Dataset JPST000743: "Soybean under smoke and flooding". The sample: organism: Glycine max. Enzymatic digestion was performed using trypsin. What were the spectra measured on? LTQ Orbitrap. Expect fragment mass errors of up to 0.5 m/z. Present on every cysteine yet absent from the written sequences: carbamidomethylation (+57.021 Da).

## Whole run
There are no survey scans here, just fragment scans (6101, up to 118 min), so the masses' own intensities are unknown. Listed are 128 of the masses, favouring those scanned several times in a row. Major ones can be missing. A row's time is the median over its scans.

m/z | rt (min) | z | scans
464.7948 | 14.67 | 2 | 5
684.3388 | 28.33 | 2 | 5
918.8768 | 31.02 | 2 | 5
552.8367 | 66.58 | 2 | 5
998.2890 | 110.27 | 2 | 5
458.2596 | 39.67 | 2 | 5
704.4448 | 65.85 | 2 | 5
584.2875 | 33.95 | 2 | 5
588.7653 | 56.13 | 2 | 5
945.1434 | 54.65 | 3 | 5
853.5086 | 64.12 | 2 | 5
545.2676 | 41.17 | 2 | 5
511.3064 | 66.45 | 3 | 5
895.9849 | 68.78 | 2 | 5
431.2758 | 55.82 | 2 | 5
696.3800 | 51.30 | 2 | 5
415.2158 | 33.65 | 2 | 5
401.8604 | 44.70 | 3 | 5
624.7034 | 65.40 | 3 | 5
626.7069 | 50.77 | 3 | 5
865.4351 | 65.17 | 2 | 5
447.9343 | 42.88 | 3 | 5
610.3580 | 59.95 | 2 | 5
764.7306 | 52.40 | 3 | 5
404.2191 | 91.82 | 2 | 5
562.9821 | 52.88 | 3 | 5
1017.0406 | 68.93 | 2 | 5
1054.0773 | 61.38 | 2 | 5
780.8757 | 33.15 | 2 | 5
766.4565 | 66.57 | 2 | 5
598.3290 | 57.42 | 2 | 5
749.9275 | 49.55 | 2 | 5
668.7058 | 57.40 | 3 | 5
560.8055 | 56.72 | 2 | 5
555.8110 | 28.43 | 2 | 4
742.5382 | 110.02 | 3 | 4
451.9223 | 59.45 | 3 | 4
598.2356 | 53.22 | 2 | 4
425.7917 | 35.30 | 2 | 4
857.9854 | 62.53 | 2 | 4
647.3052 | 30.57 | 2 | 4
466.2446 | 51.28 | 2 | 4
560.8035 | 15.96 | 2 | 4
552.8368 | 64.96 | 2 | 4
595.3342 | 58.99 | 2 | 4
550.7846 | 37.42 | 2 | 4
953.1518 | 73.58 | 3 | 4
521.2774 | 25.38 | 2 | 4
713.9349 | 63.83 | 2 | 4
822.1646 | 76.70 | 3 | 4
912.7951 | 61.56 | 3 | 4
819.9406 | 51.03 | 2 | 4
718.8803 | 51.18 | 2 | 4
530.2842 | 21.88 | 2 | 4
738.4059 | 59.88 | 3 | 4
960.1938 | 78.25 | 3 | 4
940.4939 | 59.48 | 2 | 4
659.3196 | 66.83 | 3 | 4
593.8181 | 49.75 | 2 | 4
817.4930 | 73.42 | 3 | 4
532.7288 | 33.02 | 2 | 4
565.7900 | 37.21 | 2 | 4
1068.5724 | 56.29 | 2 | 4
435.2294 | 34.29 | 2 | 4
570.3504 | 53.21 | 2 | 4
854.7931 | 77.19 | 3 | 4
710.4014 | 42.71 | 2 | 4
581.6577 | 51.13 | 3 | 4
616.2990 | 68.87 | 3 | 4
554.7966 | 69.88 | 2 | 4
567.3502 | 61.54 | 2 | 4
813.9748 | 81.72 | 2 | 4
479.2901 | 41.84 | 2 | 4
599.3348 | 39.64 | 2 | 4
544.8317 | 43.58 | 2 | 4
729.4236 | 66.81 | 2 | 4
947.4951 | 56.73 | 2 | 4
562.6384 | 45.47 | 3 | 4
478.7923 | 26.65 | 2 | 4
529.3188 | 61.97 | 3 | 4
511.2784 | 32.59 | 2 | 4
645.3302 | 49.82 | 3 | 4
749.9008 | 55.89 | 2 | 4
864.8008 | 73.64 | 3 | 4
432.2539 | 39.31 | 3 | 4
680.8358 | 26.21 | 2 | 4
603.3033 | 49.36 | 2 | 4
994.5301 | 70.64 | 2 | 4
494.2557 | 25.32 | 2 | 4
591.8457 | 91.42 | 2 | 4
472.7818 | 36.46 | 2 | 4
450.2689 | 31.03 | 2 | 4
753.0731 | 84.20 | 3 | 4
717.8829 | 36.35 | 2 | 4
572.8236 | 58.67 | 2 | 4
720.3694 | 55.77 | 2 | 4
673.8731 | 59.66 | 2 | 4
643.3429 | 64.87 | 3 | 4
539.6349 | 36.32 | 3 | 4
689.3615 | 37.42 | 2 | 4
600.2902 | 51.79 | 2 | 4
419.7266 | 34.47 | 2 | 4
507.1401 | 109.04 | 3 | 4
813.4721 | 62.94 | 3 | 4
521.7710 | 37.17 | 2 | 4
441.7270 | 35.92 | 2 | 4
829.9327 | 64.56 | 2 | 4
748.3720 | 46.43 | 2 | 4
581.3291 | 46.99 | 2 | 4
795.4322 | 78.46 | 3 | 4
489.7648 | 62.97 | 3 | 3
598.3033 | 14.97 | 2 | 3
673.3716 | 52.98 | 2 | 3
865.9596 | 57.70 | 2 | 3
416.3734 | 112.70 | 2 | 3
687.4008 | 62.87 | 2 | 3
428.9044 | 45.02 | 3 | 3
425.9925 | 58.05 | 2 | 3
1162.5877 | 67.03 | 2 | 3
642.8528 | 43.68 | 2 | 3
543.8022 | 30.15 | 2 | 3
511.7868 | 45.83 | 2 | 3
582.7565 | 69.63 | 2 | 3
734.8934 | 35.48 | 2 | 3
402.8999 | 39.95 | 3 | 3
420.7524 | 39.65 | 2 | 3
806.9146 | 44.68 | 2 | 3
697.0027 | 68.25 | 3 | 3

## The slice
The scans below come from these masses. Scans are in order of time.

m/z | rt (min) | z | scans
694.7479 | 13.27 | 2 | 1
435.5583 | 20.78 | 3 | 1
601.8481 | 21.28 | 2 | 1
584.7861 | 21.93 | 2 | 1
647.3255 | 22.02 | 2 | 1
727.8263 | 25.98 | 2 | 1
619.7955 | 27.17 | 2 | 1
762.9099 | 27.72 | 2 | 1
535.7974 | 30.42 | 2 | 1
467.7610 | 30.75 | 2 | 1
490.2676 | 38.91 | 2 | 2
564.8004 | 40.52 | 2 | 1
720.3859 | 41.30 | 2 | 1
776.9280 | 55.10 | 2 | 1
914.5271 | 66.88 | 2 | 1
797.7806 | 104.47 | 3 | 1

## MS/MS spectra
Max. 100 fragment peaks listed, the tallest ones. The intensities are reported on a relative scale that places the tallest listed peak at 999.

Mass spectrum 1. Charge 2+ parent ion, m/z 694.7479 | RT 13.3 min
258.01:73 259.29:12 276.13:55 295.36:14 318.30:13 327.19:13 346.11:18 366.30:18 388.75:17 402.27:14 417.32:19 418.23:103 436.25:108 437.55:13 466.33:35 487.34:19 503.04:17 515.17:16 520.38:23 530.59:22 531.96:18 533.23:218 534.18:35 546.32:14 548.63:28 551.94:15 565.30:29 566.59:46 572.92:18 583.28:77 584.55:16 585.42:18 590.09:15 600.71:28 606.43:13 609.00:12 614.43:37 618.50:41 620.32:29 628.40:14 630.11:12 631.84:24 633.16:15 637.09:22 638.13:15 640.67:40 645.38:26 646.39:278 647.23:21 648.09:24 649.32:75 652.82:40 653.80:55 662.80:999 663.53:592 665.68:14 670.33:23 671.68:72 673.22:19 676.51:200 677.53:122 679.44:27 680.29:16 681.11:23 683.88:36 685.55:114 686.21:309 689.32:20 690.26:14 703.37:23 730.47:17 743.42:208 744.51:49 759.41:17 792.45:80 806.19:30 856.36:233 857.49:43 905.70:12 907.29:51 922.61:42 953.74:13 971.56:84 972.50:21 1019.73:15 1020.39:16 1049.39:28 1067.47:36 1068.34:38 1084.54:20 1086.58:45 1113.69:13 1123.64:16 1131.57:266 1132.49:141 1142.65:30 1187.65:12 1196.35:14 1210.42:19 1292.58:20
Sequence: PCCDLCM[Oxidation]CTR
Probability: 99%
Not ruled out: none found
Matched peaks: 276.13 is y2 +TR, 436.25 is y3 +C, 583.28 is y4 +M[Oxidation], 743.42 is y5 +C, 856.36 is y6 +L, 971.56 is y7 +D, 1131.57 is y8 +C, 418.23 is b3 +PCC, 533.23 is b4 +D, 646.39 is b5 +L, 806.19 is b6 +C, 565.30 is y4-H2O, 686.21 is p-H2O++, 534.18 is b4 isotope, 647.23 is b5 isotope, 744.51 is y5 isotope, 857.49 is y6 isotope, 972.50 is y7 isotope, 1132.49 is y8 isotope

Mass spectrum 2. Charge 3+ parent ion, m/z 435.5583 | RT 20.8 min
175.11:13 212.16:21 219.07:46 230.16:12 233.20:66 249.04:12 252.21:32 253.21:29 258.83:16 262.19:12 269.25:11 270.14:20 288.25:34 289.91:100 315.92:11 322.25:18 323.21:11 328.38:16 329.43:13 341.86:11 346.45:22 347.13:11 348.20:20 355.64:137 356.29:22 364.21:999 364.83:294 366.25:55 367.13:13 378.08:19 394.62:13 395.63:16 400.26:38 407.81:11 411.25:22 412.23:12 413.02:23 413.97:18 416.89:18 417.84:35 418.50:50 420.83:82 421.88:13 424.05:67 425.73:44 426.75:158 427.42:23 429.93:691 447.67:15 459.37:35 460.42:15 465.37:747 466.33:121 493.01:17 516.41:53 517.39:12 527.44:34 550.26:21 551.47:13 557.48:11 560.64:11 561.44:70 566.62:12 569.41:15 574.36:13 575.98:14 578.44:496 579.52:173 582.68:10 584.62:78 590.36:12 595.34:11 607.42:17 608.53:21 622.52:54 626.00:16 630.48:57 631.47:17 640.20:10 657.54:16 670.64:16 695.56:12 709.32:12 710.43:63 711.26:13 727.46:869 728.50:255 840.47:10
Sequence: HNNVIPNGHFR
Probability: 99%
Not ruled out: none found
Matched peaks: 459.37 is y3 +HFR, 516.41 is y4 +G, 630.48 is y5 +N, 727.46 is y6 +P, 364.21 is y6++, 420.83 is y7++ +I, 527.44 is y9++ +NV, 584.62 is y10++ +N, 252.21 is b2 +HN, 366.25 is b3 +N, 465.37 is b4 +V, 233.20 is b4++, 578.44 is b5 +I, 289.91 is b5++, 424.05 is b8++ +PNG, 710.43 is y6-NH3, 561.44 is b5-NH3, 429.93 is p-H2O+++, 367.13 is b3 isotope, 460.42 is y3 isotope, 466.33 is b4 isotope, 517.39 is y4 isotope, 579.52 is b5 isotope, 631.47 is y5 isotope, 711.26 is y6-NH3 isotope, 728.50 is y6 isotope

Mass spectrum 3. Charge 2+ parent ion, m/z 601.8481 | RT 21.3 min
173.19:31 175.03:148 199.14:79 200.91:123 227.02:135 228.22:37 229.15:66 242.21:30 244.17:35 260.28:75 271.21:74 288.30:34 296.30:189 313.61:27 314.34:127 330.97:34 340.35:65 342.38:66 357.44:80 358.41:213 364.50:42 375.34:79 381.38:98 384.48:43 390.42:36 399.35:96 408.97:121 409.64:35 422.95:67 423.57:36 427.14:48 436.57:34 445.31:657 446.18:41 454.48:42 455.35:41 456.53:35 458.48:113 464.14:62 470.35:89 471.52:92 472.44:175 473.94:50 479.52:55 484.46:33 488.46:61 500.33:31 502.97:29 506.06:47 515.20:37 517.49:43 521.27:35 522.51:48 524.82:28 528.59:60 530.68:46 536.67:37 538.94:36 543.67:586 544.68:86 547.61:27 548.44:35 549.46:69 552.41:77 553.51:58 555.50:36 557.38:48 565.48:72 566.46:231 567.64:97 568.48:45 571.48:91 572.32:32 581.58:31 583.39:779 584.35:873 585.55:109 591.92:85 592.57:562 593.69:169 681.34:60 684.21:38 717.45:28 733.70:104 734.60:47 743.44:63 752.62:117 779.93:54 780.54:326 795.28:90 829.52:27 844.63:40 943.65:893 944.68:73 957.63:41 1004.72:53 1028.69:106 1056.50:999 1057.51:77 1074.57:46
Sequence: VVDRPNVYIK
Probability: 99%
Not ruled out: none found
Matched peaks: 260.28 is y2 +IK, 522.51 is y4 +VY, 733.70 is y6 +PN, 445.31 is y7++ +R, 1004.72 is y8 +D, 199.14 is b2 +VV, 314.34 is b3 +D, 470.35 is b4 +R, 780.54 is b7 +PNV, 943.65 is b8 +Y, 472.44 is b8++, 1056.50 is b9 +I, 543.67 is y9-H2O++, 296.30 is b3-H2O, 549.46 is b5-H2O, 752.62 is a7, 1028.69 is a9, 592.57 is p-H2O++, 734.60 is y6 isotope, 944.68 is b8 isotope, 1057.51 is b9 isotope

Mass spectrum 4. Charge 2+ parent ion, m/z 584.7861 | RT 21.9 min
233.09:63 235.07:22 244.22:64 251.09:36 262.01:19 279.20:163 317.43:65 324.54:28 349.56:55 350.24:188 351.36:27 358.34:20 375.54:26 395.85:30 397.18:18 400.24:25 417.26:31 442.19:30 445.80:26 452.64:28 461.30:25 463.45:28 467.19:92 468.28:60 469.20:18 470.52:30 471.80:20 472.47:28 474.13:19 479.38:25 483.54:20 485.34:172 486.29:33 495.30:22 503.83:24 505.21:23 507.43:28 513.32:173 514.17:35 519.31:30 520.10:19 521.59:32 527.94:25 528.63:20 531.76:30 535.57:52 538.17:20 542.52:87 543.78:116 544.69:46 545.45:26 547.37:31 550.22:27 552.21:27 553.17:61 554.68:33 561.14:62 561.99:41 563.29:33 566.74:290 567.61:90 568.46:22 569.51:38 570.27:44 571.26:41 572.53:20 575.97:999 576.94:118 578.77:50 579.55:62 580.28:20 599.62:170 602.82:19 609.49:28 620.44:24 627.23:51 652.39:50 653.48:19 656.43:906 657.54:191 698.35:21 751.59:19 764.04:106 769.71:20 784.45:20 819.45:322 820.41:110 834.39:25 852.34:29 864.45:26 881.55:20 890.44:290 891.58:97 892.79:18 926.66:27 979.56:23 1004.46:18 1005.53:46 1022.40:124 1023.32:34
Sequence: YDAYGGGPAGLK
Probability: 99%
Not ruled out: none found
Matched peaks: 317.43 is y3 +GLK, 542.52 is y6 +GPA, 599.62 is y7 +G, 656.43 is y8 +G, 819.45 is y9 +Y, 890.44 is y10 +A, 279.20 is b2 +YD, 350.24 is b3 +A, 513.32 is b4 +Y, 570.27 is b5 +G, 627.23 is b6 +G, 852.34 is b9 +GPA, 1022.40 is b11 +GL, 495.30 is b4-H2O, 552.21 is b5-H2O, 834.39 is b9-H2O, 485.34 is y5 or a4, 575.97 is p-H2O++, 351.36 is b3 isotope, 514.17 is b4 isotope, 657.54 is y8 isotope, 820.41 is y9 isotope, 891.58 is y10 isotope, 1023.32 is b11 isotope

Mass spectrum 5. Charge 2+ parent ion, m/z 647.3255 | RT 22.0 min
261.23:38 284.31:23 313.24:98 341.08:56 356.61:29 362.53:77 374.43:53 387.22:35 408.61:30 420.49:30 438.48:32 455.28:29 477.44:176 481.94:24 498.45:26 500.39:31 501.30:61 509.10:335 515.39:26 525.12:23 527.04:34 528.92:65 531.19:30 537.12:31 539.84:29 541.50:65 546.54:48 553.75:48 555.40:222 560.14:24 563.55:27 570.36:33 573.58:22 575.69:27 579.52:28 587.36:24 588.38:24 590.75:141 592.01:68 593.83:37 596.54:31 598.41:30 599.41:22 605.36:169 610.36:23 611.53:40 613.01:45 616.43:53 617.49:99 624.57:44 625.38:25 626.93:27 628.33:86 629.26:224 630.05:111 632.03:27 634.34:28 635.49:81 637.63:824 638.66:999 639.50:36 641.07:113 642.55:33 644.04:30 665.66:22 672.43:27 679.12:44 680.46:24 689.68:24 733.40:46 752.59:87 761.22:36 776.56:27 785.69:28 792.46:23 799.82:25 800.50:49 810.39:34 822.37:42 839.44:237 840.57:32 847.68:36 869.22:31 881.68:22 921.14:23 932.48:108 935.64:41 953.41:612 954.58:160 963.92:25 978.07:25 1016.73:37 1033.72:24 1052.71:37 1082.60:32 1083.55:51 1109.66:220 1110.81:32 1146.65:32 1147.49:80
Sequence: IAGVNSFQDTNK
Probability: 99%
Not ruled out: none found
Matched peaks: 261.23 is y2 +NK, 605.36 is y5 +QDT, 752.59 is y6 +F, 839.44 is y7 +S, 953.41 is y8 +N, 1109.66 is y10 +GV, 555.40 is y10++, 590.75 is y11++ +A, 455.28 is b5, 932.48 is b9, 1147.49 is b11 +TN, 587.36 is y5-H2O, 672.43 is b7-NH3, 800.50 is b8-NH3, 313.24 is a4, 477.44 is y4 or y8++, 638.66 is p-H2O++, 840.57 is y7 isotope, 954.58 is y8 isotope, 1110.81 is y10 isotope

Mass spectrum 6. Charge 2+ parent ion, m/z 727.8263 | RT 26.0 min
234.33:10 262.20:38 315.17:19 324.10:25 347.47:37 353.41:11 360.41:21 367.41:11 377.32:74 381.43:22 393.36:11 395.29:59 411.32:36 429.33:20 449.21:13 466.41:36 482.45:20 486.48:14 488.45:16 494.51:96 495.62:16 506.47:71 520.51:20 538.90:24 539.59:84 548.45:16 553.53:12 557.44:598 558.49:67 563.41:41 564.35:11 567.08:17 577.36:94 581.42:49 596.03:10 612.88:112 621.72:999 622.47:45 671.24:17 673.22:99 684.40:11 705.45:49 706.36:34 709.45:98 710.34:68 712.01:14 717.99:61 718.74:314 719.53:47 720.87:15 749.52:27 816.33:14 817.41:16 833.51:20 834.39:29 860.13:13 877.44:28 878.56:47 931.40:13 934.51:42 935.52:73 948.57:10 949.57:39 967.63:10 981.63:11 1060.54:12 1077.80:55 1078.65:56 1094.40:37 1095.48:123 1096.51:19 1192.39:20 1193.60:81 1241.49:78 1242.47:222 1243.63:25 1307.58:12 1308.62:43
Sequence: LTYAKCPDEDDK
Probability: 99%
Not ruled out: none found
Matched peaks: 262.20 is y2 +DK, 377.32 is y3 +D, 506.47 is y4 +E, 878.56 is y7 +CPD, 1077.80 is y9 +AK, 539.59 is y9++, 577.36 is b5, 949.57 is b8 +CPD, 1078.65 is b9 +E, 1193.60 is b10 +D, 1308.62 is b11 +D, 709.45 is a6

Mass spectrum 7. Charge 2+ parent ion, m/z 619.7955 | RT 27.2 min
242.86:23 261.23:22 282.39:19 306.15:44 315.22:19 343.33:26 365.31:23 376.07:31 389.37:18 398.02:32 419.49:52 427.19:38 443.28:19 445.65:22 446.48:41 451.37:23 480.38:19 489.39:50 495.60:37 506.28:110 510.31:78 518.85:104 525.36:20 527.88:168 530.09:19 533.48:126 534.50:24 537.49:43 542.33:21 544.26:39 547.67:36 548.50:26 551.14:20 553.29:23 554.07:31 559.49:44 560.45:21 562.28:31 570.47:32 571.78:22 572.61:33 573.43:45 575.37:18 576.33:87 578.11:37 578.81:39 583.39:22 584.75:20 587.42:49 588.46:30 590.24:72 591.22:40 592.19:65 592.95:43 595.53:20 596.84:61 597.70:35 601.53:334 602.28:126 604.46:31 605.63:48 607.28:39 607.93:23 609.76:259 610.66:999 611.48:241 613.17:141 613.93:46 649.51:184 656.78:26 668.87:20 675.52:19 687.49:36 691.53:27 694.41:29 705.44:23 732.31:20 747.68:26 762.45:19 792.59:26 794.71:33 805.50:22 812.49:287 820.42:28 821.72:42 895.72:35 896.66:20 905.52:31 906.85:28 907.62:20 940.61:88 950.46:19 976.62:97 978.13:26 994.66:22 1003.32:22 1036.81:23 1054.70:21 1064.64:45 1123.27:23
Sequence: SPNQYTELMR
Probability: 99%
Not ruled out: none found
Matched peaks: 419.49 is y3 +LMR, 649.51 is y5 +TE, 812.49 is y6 +Y, 940.61 is y7 +Q, 1054.70 is y8 +N, 527.88 is y8++, 576.33 is y9++ +P, 691.53 is b6, 820.42 is b7 +E, 1064.64 is b9 +LM, 518.85 is y8-H2O++, 573.43 is b5-NH3, 610.66 is p-H2O++

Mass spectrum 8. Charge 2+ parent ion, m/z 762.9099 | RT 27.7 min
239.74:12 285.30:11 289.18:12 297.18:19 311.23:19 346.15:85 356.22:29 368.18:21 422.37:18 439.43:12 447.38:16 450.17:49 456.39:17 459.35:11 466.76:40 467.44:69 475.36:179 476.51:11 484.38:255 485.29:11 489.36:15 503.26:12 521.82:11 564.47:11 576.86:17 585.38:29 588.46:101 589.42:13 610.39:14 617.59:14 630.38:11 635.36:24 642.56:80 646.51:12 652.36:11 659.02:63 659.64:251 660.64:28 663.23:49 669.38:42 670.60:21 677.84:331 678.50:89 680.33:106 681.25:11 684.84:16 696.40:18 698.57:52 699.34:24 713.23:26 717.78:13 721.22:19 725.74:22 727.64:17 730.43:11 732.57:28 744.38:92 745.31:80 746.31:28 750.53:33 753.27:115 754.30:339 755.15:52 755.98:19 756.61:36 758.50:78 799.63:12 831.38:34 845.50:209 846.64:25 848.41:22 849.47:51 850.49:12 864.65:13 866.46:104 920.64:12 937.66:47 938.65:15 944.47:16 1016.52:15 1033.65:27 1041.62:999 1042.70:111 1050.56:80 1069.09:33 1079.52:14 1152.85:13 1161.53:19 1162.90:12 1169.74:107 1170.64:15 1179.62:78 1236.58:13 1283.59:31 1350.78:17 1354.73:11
Sequence: AVANQPVSVAIEGGGR
Probability: 99%
Not ruled out: none found
Matched peaks: 346.15 is y4, 475.36 is y5 +E, 588.46 is y6 +I, 659.64 is y7 +A, 758.50 is y8 +V, 845.50 is y9 +S, 1041.62 is y11 +PV, 1169.74 is y12 +Q, 585.38 is y12++, 1283.59 is y13 +N, 642.56 is y13++, 677.84 is y14++ +A, 356.22 is b4, 484.38 is b5 +Q, 680.33 is b7 +PV, 866.46 is b9 +SV, 937.66 is b10 +A, 1050.56 is b11 +I, 1179.62 is b12 +E, 467.44 is b5-NH3, 663.23 is b7-NH3, 750.53 is b8-NH3, 848.41 is b9-H2O, 849.47 is b9-NH3, 1033.65 is b11-NH3, 754.30 is p-H2O++, 476.51 is y5 isotope, 485.29 is b5 isotope, 589.42 is y6 isotope, 660.64 is y7 isotope, 681.25 is b7 isotope, 846.64 is y9 isotope, 850.49 is b9-NH3 isotope, 938.65 is b10 isotope, 1042.70 is y11 isotope, 1170.64 is y12 isotope

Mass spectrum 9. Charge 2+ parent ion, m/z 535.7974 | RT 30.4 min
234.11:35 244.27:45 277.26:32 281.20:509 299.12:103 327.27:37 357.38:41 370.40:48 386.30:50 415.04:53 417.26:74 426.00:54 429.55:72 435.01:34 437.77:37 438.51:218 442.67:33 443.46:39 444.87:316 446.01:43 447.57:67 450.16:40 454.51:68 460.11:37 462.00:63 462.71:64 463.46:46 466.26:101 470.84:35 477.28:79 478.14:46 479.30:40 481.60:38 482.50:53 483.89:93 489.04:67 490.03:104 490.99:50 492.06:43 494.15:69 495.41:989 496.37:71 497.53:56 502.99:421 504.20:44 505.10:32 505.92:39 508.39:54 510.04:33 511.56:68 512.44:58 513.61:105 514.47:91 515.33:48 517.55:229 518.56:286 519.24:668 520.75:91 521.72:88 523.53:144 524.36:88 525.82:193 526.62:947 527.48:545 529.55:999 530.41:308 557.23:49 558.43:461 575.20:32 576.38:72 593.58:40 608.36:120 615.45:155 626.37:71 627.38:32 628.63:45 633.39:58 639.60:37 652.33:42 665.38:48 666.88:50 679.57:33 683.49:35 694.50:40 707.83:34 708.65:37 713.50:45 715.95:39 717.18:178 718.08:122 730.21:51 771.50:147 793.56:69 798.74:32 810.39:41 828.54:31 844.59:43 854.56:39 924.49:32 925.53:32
Sequence: EGIYLGPPPK
Probability: 99%
Not ruled out: none found
Matched peaks: 244.27 is y2 +PK, 438.51 is y4 +PP, 495.41 is y5 +G, 608.36 is y6 +L, 771.50 is y7 +Y, 576.38 is b5, 633.39 is b6 +G, 558.43 is b5-H2O, 615.45 is b6-H2O, 526.62 is p-H2O++, 496.37 is y5 isotope

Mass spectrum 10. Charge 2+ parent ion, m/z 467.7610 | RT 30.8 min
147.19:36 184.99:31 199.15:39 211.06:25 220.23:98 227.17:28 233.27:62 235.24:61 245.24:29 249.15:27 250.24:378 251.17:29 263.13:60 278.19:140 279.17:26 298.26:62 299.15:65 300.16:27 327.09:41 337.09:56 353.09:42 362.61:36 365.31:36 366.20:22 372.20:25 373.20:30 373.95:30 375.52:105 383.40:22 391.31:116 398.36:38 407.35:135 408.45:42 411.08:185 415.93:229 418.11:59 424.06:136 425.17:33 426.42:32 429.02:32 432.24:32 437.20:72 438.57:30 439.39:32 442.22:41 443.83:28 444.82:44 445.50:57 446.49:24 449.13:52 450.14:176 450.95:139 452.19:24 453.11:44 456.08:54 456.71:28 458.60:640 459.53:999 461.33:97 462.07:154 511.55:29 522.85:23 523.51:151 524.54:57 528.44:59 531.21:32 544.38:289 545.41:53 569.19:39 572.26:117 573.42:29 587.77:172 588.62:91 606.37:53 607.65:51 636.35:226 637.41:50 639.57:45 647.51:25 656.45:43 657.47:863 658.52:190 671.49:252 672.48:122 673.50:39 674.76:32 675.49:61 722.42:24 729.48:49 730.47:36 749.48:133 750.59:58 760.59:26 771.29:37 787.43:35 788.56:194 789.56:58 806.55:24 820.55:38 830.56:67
Sequence: NYLHFIK
Probability: 98%
Not ruled out: none found
Matched peaks: 147.19 is y1 +K, 407.35 is y3 +FI, 544.38 is y4 +H, 657.47 is y5 +L, 820.55 is y6 +Y, 411.08 is y6++, 278.19 is b2 +NY, 391.31 is b3 +L, 675.49 is b5 +HF, 788.56 is b6 +I, 250.24 is a2, 458.60 is p-H2O++, 408.45 is y3 isotope, 545.41 is y4 isotope, 658.52 is y5 isotope, 789.56 is b6 isotope

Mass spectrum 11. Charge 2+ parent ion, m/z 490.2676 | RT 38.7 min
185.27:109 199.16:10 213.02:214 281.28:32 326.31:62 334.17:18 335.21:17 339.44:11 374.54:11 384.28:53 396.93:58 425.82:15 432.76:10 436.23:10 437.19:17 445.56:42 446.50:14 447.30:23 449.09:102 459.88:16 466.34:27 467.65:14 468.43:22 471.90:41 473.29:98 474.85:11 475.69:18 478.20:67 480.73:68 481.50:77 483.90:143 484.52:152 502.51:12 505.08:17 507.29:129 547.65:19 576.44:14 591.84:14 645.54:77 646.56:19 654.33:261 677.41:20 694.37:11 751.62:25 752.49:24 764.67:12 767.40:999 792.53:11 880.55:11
Sequence: VIIFGDMGK
Probability: 99%
Not ruled out: none found
Matched peaks: 507.29 is y5, 654.33 is y6 +F, 767.40 is y7 +I, 384.28 is y7++, 213.02 is b2 +VI, 326.31 is b3 +I, 473.29 is b4 +F, 645.54 is b6 +GD, 185.27 is a2, 481.50 is p-H2O++, 646.56 is b6 isotope

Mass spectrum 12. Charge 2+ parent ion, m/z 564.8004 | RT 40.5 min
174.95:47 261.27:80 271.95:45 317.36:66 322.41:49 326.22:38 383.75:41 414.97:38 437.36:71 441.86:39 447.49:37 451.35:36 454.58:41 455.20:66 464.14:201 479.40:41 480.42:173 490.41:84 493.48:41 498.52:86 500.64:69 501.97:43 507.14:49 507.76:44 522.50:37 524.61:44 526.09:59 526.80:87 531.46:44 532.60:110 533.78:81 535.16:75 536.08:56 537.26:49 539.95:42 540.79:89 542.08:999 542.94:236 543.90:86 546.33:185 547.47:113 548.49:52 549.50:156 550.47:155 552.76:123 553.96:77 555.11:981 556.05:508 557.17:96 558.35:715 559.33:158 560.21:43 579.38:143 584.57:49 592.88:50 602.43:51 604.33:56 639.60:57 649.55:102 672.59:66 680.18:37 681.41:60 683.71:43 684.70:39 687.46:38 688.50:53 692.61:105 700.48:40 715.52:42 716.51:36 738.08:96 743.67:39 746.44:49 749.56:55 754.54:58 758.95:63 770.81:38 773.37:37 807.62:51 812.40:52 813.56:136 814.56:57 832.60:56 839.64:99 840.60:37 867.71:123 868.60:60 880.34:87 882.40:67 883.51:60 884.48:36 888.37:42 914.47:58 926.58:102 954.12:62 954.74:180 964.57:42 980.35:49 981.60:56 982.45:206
Sequence: SSDFLVYGIK
Probability: 70%
Not ruled out: SSDFLVYGLK (confidence 30%)
Matched peaks under the best match: 317.36 is y3 +GIK, 480.42 is y4 +Y, 579.38 is y5 +V, 692.61 is y6 +L, 839.64 is y7 +F, 954.74 is y8 +D, 437.36 is b4, 649.55 is b6 +LV, 812.40 is b7 +Y, 982.45 is b9 +GI, 964.57 is b9-H2O, 840.60 is y7 isotope

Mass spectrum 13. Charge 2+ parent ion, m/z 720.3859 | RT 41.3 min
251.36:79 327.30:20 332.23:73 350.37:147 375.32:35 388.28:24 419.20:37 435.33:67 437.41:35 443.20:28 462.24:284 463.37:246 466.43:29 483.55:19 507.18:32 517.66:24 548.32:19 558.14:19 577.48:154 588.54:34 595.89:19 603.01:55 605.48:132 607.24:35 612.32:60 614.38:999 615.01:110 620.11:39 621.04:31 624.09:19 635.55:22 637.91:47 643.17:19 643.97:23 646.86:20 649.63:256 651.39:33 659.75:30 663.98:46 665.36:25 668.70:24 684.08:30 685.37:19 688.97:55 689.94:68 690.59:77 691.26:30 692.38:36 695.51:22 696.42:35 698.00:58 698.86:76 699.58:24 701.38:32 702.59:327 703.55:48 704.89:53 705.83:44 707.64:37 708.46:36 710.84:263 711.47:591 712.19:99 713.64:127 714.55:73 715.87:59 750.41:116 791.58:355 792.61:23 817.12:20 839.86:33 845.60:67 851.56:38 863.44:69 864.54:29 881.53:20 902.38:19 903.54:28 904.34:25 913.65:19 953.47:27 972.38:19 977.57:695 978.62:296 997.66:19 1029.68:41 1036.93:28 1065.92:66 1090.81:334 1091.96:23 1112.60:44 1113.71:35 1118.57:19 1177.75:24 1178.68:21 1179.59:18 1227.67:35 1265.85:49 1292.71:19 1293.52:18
Sequence: LVHLWTLDSAER
Probability: 99%
Not ruled out: none found
Matched peaks: 375.32 is y3 +AER, 462.24 is y4 +S, 577.48 is y5 +D, 791.58 is y7 +TL, 977.57 is y8 +W, 1090.81 is y9 +L, 1227.67 is y10 +H, 614.38 is y10++, 350.37 is b3 +LVH, 649.63 is b5 +LW, 750.41 is b6 +T, 1265.85 is b11, 605.48 is y10-H2O++, 332.23 is b3-H2O, 845.60 is b7-H2O, 435.33 is a4, 711.47 is p-H2O++, 792.61 is y7 isotope, 1091.96 is y9 isotope

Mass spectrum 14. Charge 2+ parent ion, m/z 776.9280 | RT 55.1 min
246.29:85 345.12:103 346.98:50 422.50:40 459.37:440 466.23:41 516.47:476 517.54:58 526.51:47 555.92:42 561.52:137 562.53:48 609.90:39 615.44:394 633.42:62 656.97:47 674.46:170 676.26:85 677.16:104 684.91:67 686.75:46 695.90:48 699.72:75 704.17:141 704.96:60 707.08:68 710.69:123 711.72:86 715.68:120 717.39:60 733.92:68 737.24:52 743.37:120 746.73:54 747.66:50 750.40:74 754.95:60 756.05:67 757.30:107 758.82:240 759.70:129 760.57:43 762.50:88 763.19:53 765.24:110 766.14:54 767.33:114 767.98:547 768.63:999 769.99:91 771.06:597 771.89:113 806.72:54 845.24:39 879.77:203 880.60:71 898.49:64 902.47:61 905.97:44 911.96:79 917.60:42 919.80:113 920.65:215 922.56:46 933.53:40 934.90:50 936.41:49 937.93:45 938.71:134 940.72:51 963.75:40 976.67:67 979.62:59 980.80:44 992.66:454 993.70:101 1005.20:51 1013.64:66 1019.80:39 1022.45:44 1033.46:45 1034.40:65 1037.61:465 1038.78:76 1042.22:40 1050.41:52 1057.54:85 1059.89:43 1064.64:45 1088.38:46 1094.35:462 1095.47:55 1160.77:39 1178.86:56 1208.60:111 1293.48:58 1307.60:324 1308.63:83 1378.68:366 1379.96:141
Sequence: AFQTLLTYVGNVAR
Probability: 99%
Not ruled out: none found
Matched peaks: 246.29 is y2 +AR, 345.12 is y3 +V, 459.37 is y4 +N, 516.47 is y5 +G, 615.44 is y6 +V, 879.77 is y8 +TY, 992.66 is y9 +L, 561.52 is b5, 674.46 is b6 +L, 938.71 is b8 +TY, 1037.61 is b9 +V, 1208.60 is b11 +GN, 1307.60 is b12 +V, 1378.68 is b13 +A, 920.65 is b8-H2O, 767.98 is p-H2O++, 517.54 is y5 isotope, 562.53 is b5 isotope, 880.60 is y8 isotope, 993.70 is y9 isotope, 1038.78 is b9 isotope, 1308.63 is b12 isotope

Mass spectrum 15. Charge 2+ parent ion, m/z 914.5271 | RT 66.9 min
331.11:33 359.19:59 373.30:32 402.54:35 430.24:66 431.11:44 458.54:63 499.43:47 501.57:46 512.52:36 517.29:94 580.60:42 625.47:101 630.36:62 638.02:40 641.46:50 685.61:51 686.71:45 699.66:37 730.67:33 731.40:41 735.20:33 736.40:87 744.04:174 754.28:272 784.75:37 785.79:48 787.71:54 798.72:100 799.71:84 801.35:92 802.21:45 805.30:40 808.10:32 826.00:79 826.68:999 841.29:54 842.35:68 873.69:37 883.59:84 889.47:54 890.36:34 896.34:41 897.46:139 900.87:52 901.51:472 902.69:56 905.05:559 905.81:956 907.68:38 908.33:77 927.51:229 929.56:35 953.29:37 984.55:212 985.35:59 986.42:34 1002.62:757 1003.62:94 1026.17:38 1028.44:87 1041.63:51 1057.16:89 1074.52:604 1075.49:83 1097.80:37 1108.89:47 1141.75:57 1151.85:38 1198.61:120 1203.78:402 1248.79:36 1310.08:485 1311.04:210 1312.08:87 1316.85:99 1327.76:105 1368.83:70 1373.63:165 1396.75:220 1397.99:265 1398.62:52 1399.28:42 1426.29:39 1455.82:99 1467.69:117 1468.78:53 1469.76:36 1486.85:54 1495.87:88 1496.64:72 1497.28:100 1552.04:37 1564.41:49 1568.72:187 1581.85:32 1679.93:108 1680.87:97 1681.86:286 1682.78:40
Sequence: LIDLGLEFTPVEQIIK
Probability: 99%
Not ruled out: none found
Matched peaks: 373.30 is y3 +IIK, 630.36 is y5 +EQ, 826.68 is y7 +PV, 927.51 is y8 +T, 1074.52 is y9 +F, 1203.78 is y10 +E, 1316.85 is y11 +L, 1373.63 is y12 +G, 1486.85 is y13 +L, 744.04 is y13++, 801.35 is y14++ +D, 625.47 is b6, 754.28 is b7 +E, 901.51 is b8 +F, 1002.62 is b9 +T, 1198.61 is b11 +PV, 1327.76 is b12 +E, 1455.82 is b13 +Q, 1568.72 is b14 +I, 1681.86 is b15 +I, 736.40 is b7-H2O, 883.59 is b8-H2O, 984.55 is b9-H2O, 905.81 is p-H2O++, 902.69 is b8 isotope, 985.35 is b9-H2O isotope, 1003.62 is b9 isotope, 1075.49 is y9 isotope, 1682.78 is b15 isotope

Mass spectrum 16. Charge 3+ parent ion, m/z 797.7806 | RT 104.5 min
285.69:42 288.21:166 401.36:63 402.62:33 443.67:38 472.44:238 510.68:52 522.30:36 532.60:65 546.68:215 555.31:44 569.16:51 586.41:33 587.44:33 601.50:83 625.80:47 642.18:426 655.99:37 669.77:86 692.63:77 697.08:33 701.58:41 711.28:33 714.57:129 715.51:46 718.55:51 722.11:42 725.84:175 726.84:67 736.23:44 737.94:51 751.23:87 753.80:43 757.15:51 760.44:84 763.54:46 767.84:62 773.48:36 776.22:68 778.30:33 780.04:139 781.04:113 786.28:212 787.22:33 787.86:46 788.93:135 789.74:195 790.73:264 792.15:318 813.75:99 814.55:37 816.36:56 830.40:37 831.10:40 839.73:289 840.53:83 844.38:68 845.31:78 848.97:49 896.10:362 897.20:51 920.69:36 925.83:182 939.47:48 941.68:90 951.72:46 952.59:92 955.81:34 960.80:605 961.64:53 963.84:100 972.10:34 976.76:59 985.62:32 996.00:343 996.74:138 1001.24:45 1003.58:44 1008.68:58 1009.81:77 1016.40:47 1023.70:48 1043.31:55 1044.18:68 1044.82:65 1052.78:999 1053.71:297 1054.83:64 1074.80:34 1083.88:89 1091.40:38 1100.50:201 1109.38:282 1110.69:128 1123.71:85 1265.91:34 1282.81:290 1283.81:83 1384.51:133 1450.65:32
Sequence: HIGMIAGGTGITPMLQVIEAILR
Probability: 99%
Not ruled out: none found
Matched peaks: 288.21 is y2 +LR, 401.36 is y3 +I, 472.44 is y4 +A, 601.50 is y5 +E, 714.57 is y6 +I, 813.75 is y7 +V, 941.68 is y8 +Q, 1282.81 is y11 +PML, 642.18 is y11++, 692.63 is y12++ +T, 920.69 is y18++, 1008.68 is b11, 555.31 is b12++ +T, 669.77 is b14++ +PM, 725.84 is b15++ +L, 839.73 is b17++ +QV, 896.10 is b18++ +I, 960.80 is b19++ +E, 996.00 is b20++ +A, 1052.78 is b21++ +I, 1109.38 is b22++ +L, 1100.50 is b22-H2O++ or b22-NH3++, 792.15 is p-H2O+++, 715.51 is y6 isotope, 1283.81 is y11 isotope

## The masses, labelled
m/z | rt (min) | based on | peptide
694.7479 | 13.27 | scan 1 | PCCDLCM[Oxidation]CTR
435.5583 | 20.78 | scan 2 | HNNVIPNGHFR
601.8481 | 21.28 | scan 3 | VVDRPNVYIK
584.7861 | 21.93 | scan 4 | YDAYGGGPAGLK
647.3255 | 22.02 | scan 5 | IAGVNSFQDTNK
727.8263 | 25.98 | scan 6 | LTYAKCPDEDDK
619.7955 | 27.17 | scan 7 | SPNQYTELMR
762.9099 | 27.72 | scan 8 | AVANQPVSVAIEGGGR
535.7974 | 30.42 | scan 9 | EGIYLGPPPK
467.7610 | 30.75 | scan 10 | NYLHFIK
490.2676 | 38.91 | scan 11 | VIIFGDMGK
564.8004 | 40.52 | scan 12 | SSDFLVYGIK (I or L uncertain)
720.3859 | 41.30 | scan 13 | LVHLWTLDSAER
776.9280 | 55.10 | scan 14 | AFQTLLTYVGNVAR
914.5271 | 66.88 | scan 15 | LIDLGLEFTPVEQIIK
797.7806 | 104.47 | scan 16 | HIGMIAGGTGITPMLQVIEAILR